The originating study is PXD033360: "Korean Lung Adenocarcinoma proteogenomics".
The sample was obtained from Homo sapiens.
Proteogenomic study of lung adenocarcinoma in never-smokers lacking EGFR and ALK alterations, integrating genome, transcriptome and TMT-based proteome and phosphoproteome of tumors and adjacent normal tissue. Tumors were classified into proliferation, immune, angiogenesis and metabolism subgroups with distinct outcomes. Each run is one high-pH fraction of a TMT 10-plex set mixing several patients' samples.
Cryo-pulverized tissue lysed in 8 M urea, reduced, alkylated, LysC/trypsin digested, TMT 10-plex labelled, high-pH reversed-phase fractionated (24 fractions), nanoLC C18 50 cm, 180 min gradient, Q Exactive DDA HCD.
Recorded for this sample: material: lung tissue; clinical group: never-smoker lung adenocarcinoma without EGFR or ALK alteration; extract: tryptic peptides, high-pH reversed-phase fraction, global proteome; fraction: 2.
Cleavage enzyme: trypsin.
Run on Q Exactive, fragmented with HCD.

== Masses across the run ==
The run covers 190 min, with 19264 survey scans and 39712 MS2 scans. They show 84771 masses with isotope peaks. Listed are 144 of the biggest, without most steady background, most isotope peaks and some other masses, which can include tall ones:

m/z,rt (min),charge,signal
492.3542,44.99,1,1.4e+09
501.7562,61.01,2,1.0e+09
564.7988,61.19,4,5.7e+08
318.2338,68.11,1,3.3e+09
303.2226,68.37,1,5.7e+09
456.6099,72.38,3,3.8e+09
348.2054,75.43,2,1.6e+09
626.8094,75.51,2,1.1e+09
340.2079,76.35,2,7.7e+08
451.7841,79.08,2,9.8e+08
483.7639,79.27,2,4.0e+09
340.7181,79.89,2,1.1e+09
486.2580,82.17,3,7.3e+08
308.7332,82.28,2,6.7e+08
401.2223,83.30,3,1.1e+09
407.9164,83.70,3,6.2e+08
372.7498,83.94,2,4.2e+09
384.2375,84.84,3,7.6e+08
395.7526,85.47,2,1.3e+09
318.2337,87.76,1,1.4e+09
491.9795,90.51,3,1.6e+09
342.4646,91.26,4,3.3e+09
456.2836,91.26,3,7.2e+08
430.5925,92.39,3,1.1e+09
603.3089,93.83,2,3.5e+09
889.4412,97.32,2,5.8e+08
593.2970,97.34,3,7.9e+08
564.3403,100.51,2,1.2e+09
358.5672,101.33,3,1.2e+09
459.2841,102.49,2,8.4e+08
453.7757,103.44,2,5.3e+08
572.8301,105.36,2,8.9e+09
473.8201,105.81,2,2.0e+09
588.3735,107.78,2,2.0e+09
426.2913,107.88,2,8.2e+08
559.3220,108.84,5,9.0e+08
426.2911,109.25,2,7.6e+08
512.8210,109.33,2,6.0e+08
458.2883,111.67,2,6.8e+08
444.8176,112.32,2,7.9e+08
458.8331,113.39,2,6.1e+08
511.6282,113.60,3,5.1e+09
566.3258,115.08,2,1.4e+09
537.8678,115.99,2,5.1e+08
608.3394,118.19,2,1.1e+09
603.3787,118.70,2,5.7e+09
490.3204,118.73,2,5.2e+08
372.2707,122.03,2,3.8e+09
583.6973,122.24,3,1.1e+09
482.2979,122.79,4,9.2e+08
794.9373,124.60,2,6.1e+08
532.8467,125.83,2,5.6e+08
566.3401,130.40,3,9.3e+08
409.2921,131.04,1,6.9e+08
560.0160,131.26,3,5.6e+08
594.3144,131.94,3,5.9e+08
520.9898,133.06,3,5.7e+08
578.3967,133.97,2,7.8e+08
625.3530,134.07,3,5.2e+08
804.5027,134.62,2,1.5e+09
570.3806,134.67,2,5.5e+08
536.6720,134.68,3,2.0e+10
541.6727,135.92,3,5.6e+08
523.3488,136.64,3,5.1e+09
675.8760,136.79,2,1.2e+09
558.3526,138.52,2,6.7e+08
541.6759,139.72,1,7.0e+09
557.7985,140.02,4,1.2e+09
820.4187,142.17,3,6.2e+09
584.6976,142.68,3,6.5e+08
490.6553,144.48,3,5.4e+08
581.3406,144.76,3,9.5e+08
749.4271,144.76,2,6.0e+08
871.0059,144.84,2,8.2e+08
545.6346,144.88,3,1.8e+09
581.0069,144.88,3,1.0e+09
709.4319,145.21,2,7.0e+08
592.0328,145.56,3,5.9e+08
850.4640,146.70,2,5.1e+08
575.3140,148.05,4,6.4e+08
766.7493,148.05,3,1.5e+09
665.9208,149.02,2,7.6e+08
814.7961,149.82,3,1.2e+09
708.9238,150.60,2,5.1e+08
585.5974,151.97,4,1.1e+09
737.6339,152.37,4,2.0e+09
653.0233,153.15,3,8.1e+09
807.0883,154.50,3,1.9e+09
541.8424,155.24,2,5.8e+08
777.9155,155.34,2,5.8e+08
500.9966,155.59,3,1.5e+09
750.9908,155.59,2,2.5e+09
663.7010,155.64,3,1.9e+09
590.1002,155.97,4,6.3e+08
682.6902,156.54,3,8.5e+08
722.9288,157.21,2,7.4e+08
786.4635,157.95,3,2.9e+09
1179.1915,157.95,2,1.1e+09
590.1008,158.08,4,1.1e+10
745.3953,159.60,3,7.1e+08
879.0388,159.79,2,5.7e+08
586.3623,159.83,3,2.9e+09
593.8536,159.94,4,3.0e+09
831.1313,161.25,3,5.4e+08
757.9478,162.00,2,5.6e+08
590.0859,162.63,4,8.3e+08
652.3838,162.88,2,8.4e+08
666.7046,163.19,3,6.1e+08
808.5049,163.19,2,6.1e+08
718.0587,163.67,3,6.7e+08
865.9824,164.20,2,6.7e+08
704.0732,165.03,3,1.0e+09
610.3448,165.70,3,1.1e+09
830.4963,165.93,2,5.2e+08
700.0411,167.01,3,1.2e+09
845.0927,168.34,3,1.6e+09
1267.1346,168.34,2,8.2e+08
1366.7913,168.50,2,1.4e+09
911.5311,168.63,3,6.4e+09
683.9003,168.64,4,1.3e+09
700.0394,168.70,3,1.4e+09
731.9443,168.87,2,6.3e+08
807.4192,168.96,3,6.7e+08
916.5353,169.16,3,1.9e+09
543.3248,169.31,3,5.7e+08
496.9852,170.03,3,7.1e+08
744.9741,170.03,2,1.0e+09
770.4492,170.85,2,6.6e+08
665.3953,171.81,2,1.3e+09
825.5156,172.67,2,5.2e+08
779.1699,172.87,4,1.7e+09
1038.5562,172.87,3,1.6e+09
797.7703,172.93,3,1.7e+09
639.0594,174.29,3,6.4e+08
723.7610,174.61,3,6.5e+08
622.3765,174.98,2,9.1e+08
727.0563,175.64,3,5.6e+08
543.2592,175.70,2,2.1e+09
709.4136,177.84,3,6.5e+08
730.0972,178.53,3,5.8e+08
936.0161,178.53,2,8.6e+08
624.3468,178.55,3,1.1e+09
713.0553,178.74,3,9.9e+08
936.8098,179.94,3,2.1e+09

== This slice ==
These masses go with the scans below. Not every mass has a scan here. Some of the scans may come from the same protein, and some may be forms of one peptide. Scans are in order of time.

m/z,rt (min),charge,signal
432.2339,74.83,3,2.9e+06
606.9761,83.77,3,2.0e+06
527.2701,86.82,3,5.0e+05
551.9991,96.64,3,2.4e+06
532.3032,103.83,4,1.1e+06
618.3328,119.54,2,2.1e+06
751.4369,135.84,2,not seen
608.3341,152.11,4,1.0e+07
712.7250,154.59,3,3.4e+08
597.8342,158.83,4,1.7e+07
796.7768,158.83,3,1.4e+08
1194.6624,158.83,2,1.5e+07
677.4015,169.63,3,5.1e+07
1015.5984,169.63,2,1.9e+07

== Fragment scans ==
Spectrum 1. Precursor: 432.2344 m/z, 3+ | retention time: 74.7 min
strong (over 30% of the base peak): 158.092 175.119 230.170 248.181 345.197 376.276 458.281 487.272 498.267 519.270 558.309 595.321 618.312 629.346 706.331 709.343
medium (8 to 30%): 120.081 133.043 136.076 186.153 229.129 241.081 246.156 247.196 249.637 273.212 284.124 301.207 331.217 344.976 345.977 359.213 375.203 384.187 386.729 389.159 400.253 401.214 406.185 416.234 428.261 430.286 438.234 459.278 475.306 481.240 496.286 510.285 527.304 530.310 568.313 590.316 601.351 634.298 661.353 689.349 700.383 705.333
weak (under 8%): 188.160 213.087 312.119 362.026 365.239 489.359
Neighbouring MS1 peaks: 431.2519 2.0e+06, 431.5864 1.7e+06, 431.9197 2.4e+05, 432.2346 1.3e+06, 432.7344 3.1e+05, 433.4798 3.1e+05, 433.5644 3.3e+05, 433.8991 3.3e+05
Suggested sequence: (+229.16)-EGAAAAPPPER [90%]
Assigned peaks: 158.092 [y1-NH3]; 175.119 [y1]; 230.170 [tag ion]; 249.637 [y4^2+]; 331.217 [a1]; 359.213 [b1]; 384.187 [y3-NH3]; 401.214 [y3]; 416.234 [b2]; 459.278 [a3]; 481.240 [y4-NH3]; 487.272 [b3]; 498.267 [y4]; 530.310 [a4]; 558.309 [b4]; 595.321 [y5]; 601.351 [a5]; 629.346 [b5]; 700.383 [b6]

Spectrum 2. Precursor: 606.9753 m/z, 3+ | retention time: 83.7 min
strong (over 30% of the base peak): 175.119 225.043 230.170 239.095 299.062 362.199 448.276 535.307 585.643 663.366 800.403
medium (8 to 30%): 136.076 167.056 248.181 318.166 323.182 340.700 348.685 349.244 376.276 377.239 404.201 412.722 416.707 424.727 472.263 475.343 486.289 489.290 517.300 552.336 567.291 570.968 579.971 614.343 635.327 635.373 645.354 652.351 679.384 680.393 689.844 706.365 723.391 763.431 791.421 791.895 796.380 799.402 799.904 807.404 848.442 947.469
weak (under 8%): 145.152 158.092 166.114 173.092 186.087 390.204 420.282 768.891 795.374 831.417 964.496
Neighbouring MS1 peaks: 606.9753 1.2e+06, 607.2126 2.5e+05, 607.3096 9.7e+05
Suggested sequence: (+229.16)-FASQQGM(+15.99)TAYGTRR [99%]
Assigned peaks: 136.076 [immonium Y]; 158.092 [y1-NH3]; 166.114 [y2^2+]; 173.092 [TA internal]; 175.119 [y1]; 186.087 [QG internal]; 230.170 [tag ion]; 318.166 [y5-NH3^2+]; 349.244 [a1]; 362.199 [y6^2+]; 377.239 [b1]; 412.722 [y7^2+]; 420.282 [a2]; 448.276 [b2]; 472.263 [y4-NH3]; 489.290 [y4]; 517.300 [b3-H2O]; 535.307 [b3]; 585.643 [prec-CH4SO^3+]; 635.327 [y5-NH3]; 635.373 [a4]; 645.354 [b4-H2O]; 652.351 [y5]; 663.366 [b4]; 706.365 [y6-NH3]; 723.391 [y6]; 763.431 [a5]; 791.421 [b5]; 807.404 [y7-NH3]; 831.417 [b6-NH3]; 848.442 [b6]; 964.496 [y9-CH4SO]

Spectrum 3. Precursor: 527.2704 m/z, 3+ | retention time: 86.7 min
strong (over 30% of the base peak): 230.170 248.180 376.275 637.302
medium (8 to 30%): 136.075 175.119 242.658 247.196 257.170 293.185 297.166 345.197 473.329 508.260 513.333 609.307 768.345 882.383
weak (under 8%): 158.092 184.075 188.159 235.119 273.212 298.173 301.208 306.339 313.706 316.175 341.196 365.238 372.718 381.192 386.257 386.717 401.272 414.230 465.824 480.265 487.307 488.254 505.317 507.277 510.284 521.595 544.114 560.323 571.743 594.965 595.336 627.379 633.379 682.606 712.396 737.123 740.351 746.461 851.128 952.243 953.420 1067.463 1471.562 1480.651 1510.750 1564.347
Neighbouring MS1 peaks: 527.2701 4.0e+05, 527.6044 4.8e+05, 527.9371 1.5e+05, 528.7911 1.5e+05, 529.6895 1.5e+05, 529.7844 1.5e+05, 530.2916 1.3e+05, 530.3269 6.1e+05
Suggested sequence: (+229.16)-DYEMNANHK(+229.16) [99%]
Assigned peaks: 136.075 [immonium Y]; 230.170 [tag ion]; 257.170 [y2^2+]; 341.196 [y4-NH3^2+]; 345.197 [b1]; 376.275 [y1]; 480.265 [a2]; 508.260 [b2]; 513.333 [y2]; 521.595 [prec-NH3^3+]; 609.307 [a3]; 627.379 [y3]; 637.302 [b3]; 740.351 [a4]; 768.345 [b4]; 882.383 [b5]; 953.420 [b6]; 1067.463 [b7]

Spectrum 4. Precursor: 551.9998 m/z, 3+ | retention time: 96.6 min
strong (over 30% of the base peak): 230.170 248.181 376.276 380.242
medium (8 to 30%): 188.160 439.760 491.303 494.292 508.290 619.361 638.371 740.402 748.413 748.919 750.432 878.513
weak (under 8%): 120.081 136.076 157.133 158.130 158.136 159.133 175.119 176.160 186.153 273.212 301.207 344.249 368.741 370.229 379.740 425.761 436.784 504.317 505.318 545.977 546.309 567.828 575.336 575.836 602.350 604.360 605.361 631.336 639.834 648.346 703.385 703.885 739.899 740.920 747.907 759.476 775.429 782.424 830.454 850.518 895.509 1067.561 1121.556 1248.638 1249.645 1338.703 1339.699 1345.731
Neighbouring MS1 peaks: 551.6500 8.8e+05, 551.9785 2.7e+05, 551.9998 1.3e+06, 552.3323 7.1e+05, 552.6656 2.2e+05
Suggested sequence: (+229.16)-K(+229.16)GDIYNEK(+229.16) [99%]
Assigned peaks: 136.076 [immonium Y]; 230.170 [tag ion]; 376.276 [y1]; 380.242 [b3^2+]; 436.784 [b4^2+]; 505.318 [y2]; 575.336 [b6^2+]; 575.836 [b6^2+ M+1]; 619.361 [y3]; 759.476 [b3]; 782.424 [y4]; 895.509 [y5]; 1067.561 [y7]

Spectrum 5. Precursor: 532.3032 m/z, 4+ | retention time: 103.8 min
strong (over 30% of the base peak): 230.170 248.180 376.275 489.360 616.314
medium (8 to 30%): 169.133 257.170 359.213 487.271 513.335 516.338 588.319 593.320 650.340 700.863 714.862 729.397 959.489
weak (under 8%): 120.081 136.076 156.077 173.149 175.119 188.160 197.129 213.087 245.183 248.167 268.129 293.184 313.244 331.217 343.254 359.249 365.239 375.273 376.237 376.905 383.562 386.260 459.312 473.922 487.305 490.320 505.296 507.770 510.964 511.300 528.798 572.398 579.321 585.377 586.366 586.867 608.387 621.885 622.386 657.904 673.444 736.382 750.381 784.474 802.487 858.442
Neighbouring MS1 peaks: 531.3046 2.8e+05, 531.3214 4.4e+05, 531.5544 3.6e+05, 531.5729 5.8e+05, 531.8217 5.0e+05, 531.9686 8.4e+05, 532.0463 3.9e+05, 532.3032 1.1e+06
Suggested sequence: (+229.16)-ILEREGEENEALHK(+229.16) selected as M+1 [90%]
Assigned peaks: 230.170 [tag ion]; 257.170 [y2^2+]; 343.254 [b1]; 359.249 [y1-NH3]; 376.275 [y1]; 513.335 [y2]; 528.798 [b7^2+]; 585.377 [b3]; 593.320 [b8^2+]; 650.340 [b9^2+]; 714.862 [b10^2+]; 750.381 [b11^2+]

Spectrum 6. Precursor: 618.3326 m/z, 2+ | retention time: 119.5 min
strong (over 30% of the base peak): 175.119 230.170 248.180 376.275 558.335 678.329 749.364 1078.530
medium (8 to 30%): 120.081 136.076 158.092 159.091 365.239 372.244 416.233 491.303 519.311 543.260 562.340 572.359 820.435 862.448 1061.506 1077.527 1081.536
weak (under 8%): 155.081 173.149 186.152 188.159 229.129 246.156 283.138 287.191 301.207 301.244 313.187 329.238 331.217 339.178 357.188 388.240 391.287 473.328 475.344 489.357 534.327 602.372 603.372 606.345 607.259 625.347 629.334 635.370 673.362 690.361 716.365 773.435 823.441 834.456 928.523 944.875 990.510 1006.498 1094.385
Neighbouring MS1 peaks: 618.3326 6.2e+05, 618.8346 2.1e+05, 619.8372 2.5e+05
Suggested sequence: (+229.16)-GEFDALQAR [99%]
Assigned peaks: 120.081 [immonium F]; 158.092 [y1-NH3]; 175.119 [y1]; 229.129 [y2-NH3]; 230.170 [tag ion]; 246.156 [y2]; 287.191 [b1]; 313.187 [ALQ internal]; 357.188 [y3-NH3]; 388.240 [a2]; 416.233 [b2]; 558.335 [y5]; 673.362 [y6]; 678.329 [b4]; 749.364 [b5]; 820.435 [y7]; 834.456 [a6]; 862.448 [b6]; 990.510 [b7]

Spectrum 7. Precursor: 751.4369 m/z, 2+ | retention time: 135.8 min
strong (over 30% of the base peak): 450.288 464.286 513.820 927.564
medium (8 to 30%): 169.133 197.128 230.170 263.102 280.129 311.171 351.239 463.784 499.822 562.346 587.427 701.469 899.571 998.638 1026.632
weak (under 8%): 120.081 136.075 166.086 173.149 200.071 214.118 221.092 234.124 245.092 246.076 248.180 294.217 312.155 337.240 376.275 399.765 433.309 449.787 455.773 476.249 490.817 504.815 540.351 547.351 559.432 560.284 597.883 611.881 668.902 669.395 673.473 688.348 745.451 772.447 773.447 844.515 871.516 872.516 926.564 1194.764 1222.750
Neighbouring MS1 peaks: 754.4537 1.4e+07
Suggested sequence: (+229.16)-K(+229.16)NPEVPVNF [90%]
Assigned peaks: 120.081 [immonium F]; 166.086 [y1]; 169.133 [VP-CO internal]; 197.128 [VP internal]; 214.118 [VN internal]; 230.170 [tag ion]; 263.102 [y2-NH3]; 280.129 [y2]; 311.171 [PVN internal]; 455.773 [b4-NH3^2+]; 464.286 [b4^2+]; 476.249 [y4]; 504.815 [b5-H2O^2+]; 513.820 [b5^2+]; 559.432 [a1]; 562.346 [b6^2+]; 587.427 [b1]; 611.881 [b7^2+]; 668.902 [b8^2+]; 673.473 [a2]; 701.469 [b2]; 899.571 [a4]; 927.564 [b4]; 998.638 [a5]; 1026.632 [b5]; 1194.764 [a7]; 1222.750 [b7]

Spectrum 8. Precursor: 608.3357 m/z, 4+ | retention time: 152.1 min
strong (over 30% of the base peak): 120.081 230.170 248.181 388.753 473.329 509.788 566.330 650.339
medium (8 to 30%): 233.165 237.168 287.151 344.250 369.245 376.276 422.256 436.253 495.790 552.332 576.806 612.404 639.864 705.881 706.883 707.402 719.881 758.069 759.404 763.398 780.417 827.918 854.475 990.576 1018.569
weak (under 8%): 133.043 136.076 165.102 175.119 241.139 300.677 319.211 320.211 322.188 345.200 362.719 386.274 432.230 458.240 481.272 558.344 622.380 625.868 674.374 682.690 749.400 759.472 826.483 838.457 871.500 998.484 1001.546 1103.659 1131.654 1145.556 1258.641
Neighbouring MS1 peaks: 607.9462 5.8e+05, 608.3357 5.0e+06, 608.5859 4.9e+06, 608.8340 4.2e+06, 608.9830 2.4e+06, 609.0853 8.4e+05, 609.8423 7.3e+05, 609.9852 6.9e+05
Suggested sequence: (+229.16)-RPPSGFFLFC(+57.02)SEFRPK(+229.16) [99%]
Assigned peaks: 120.081 [immonium F]; 133.043 [immonium C(cam)]; 230.170 [tag ion]; 237.168 [y2^2+]; 362.719 [b5^2+]; 376.276 [y1]; 386.274 [b1]; 388.753 [y4^2+]; 436.253 [b6^2+]; 473.329 [y2]; 509.788 [b7^2+]; 566.330 [b8^2+]; 576.806 [y7^2+]; 612.404 [y3-NH3]; 639.864 [b9^2+]; 650.339 [y8^2+]; 706.883 [y9^2+]; 707.402 [b5-NH3]; 719.881 [b10^2+]; 759.472 [y4-NH3]; 763.398 [b11^2+]; 780.417 [y10^2+]; 827.918 [b12^2+]; 854.475 [b6-NH3]; 871.500 [b6]; 990.576 [a7]; 1001.546 [b7-NH3]; 1018.569 [b7]; 1103.659 [a8]; 1131.654 [b8]

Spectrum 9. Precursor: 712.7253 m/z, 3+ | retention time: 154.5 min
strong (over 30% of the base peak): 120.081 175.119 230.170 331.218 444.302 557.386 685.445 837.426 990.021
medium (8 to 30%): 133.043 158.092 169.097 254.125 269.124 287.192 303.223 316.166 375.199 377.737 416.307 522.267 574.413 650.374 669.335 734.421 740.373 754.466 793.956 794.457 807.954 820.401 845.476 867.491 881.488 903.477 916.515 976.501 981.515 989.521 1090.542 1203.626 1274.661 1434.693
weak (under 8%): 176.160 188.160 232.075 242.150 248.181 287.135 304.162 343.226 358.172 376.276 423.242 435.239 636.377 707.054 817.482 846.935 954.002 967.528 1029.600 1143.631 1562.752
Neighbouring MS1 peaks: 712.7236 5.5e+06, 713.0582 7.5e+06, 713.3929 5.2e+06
Suggested sequence: (+229.16)-TILQC(+57.02)ALNRPAFFAER [99%]
Assigned peaks: 120.081 [immonium F]; 133.043 [immonium C(cam)]; 158.092 [y1-NH3]; 169.097 [PA internal]; 175.119 [y1]; 230.170 [tag ion]; 232.075 [C(+57.02)A internal]; 242.150 [LQ internal]; 287.135 [y2-NH3]; 303.223 [a1]; 304.162 [y2]; 316.166 [PAF internal]; 331.218 [b1]; 358.172 [y3-NH3]; 375.199 [y3]; 416.307 [a2]; 444.302 [b2]; 522.267 [y4]; 557.386 [b3]; 650.374 [b9^2+]; 669.335 [y5]; 685.445 [b4]; 707.054 [prec-NH3^3+]; 734.421 [b11^2+]; 740.373 [y6]; 807.954 [b12^2+]; 817.482 [a5]; 820.401 [y7-NH3]; 837.426 [y7]; 845.476 [b5]; 846.935 [y14^2+]; 881.488 [b13^2+]; 903.477 [y15^2+]; 916.515 [b6]; 976.501 [y8-NH3]; 1029.600 [b7]; 1090.542 [y9-NH3]; 1143.631 [b8]; 1203.626 [y10-NH3]; 1274.661 [y11-NH3]; 1434.693 [y12-NH3]; 1562.752 [y13-NH3]

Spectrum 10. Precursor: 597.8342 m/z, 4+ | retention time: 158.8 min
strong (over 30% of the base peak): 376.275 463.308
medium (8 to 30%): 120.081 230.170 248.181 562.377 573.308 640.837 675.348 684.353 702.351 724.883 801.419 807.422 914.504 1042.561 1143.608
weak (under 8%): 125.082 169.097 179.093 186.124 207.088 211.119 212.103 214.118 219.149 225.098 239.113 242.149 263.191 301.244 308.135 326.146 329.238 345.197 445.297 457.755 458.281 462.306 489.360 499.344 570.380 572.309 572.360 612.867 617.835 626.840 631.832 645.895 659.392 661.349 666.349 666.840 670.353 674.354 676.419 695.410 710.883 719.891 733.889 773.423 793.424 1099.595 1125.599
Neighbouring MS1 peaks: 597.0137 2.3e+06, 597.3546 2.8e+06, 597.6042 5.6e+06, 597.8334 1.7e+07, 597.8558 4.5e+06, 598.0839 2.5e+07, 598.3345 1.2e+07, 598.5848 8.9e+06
Suggested sequence: (+229.16)-DLDEVLQTHSVFVNVSK(+229.16) [99%]
Assigned peaks: 120.081 [immonium F]; 186.124 [VN-CO internal]; 207.088 [HS-H2O internal]; 211.119 [TH-CO internal]; 214.118 [VN internal]; 225.098 [HS internal]; 230.170 [tag ion]; 239.113 [TH internal]; 242.149 [LQ internal]; 308.135 [THS-H2O internal]; 326.146 [THS internal]; 345.197 [b1]; 376.275 [y1]; 445.297 [y2-H2O]; 458.281 [b2]; 463.308 [y2]; 562.377 [y3]; 573.308 [b3]; 631.832 [b9-H2O^2+]; 640.837 [b9^2+]; 659.392 [y4-NH3]; 674.354 [a4]; 675.348 [b10-H2O^2+]; 676.419 [y4]; 684.353 [b10^2+]; 702.351 [b4]; 724.883 [b11-H2O^2+]; 733.889 [b11^2+]; 773.423 [a5]; 801.419 [b5]; 807.422 [b12^2+]; 914.504 [b6]; 1042.561 [b7]; 1125.599 [b8-H2O]; 1143.608 [b8]

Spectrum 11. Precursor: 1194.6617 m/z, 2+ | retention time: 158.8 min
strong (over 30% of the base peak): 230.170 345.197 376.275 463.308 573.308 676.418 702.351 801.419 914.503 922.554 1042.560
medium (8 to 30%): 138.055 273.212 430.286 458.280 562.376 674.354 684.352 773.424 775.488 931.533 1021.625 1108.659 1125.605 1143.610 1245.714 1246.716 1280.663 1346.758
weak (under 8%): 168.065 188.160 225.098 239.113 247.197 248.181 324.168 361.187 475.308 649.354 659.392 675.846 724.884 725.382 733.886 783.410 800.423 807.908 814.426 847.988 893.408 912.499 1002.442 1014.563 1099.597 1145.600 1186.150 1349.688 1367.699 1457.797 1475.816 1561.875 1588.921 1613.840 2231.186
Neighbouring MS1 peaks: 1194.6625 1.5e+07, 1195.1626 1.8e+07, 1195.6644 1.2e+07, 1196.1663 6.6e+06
The same neutral mass as scan 10, at another charge and at about the same time. Recurring here: that scan's b7, b8, b10^2+, b11^2+, y1, y2, y3 and y4.
Suggested sequence: (+229.16)-DLDEVLQTHSVFVNVSK(+229.16) [99%]
Assigned peaks: 225.098 [HS internal]; 230.170 [tag ion]; 239.113 [TH internal]; 324.168 [HSV internal]; 345.197 [b1]; 361.187 [FVN internal]; 376.275 [y1]; 430.286 [a2]; 458.280 [b2]; 463.308 [y2]; 562.376 [y3]; 573.308 [b3]; 659.392 [y4-NH3]; 674.354 [a4]; 675.846 [b10-NH3^2+]; 676.418 [y4]; 684.352 [b10^2+]; 702.351 [b4]; 724.884 [b11-H2O^2+]; 733.886 [b11^2+]; 773.424 [a5]; 775.488 [y5]; 783.410 [b5-H2O]; 801.419 [b5]; 914.503 [b6]; 922.554 [y6]; 1014.563 [a7]; 1021.625 [y7]; 1042.560 [b7]; 1108.659 [y8]; 1125.605 [b8-H2O]; 1143.610 [b8]; 1186.150 [prec-NH3^2+]; 1245.714 [y9]; 1246.716 [y9 M+1]; 1280.663 [b9]; 1346.758 [y10]; 1349.688 [b10-H2O]; 1367.699 [b10]; 1457.797 [y11-NH3]; 1613.840 [b12]

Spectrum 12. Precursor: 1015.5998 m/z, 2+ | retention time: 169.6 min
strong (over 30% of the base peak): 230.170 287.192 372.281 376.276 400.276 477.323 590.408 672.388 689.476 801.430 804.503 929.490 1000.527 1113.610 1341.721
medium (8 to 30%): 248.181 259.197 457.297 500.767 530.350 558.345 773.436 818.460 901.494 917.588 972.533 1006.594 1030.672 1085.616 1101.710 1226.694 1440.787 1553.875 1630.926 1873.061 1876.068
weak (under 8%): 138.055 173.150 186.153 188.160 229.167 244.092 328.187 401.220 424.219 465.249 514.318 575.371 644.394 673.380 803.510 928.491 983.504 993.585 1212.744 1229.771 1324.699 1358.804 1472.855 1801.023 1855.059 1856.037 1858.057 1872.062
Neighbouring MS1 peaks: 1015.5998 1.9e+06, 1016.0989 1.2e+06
Suggested sequence: (+229.16)-GIGTNEQAIIDVLTK(+229.16) [99%]
Assigned peaks: 230.170 [tag ion]; 244.092 [NE internal]; 259.197 [a1]; 287.192 [b1]; 328.187 [IDV internal]; 372.281 [a2]; 376.276 [y1]; 400.276 [b2]; 457.297 [b3]; 477.323 [y2]; 530.350 [a4]; 558.345 [b4]; 590.408 [y3]; 644.394 [a5]; 672.388 [b5]; 689.476 [y4]; 773.436 [a6]; 801.430 [b6]; 804.503 [y5]; 901.494 [a7]; 917.588 [y6]; 929.490 [b7]; 972.533 [a8]; 983.504 [b8-NH3]; 1000.527 [b8]; 1006.594 [prec-H2O^2+]; 1030.672 [y7]; 1085.616 [a9]; 1101.710 [y8]; 1113.610 [b9]; 1212.744 [y9-NH3]; 1226.694 [b10]; 1229.771 [y9]; 1324.699 [b11-NH3]; 1341.721 [b11]; 1358.804 [y10]; 1440.787 [b12]; 1472.855 [y11]; 1553.875 [b13]; 1630.926 [y13]

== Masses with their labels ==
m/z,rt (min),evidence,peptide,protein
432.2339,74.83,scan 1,(+229.16)-EGAAAAPPPER,ERMP1
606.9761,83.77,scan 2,(+229.16)-FASQQGM(+15.99)TAYGTRR,CNN1
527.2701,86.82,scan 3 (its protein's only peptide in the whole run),(+229.16)-DYEMNANHK(+229.16),SLTM (rests on one peptide)
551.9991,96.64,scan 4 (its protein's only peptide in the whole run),(+229.16)-K(+229.16)GDIYNEK(+229.16),CDH5 (rests on one peptide)
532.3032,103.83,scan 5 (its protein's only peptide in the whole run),(+229.16)-ILEREGEENEALHK(+229.16) selected as M+1,USP48 (rests on one peptide)
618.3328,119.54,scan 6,(+229.16)-GEFDALQAR,ERMP1
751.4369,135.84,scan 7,(+229.16)-K(+229.16)NPEVPVNF,HMGB3
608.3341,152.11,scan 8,(+229.16)-RPPSGFFLFC(+57.02)SEFRPK(+229.16),HMGB3
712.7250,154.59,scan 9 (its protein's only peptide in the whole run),(+229.16)-TILQC(+57.02)ALNRPAFFAER,ANXA7 (rests on one peptide)
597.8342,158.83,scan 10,(+229.16)-DLDEVLQTHSVFVNVSK(+229.16),SBDS
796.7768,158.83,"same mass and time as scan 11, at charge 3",(+229.16)-DLDEVLQTHSVFVNVSK(+229.16),SBDS
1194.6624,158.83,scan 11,(+229.16)-DLDEVLQTHSVFVNVSK(+229.16),SBDS
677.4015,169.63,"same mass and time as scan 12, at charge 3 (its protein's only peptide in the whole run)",(+229.16)-GIGTNEQAIIDVLTK(+229.16),ANXA8 (or a close relative) (rests on one peptide)
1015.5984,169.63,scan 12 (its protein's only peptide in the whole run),(+229.16)-GIGTNEQAIIDVLTK(+229.16),ANXA8 (or a close relative) (rests on one peptide)

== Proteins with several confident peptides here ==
- Scans 1 and 6: 2 peptides of Endoplasmic reticulum metallopeptidase 1 (ERMP1, Q7Z2K6). These scans cover residues 21-31 and 105-113 of its 904 residues.
- Scans 7 and 8: 2 peptides of High mobility group protein B3 (HMGB3, O15347). These scans cover residues 30-38 and 95-110 of its 200 residues.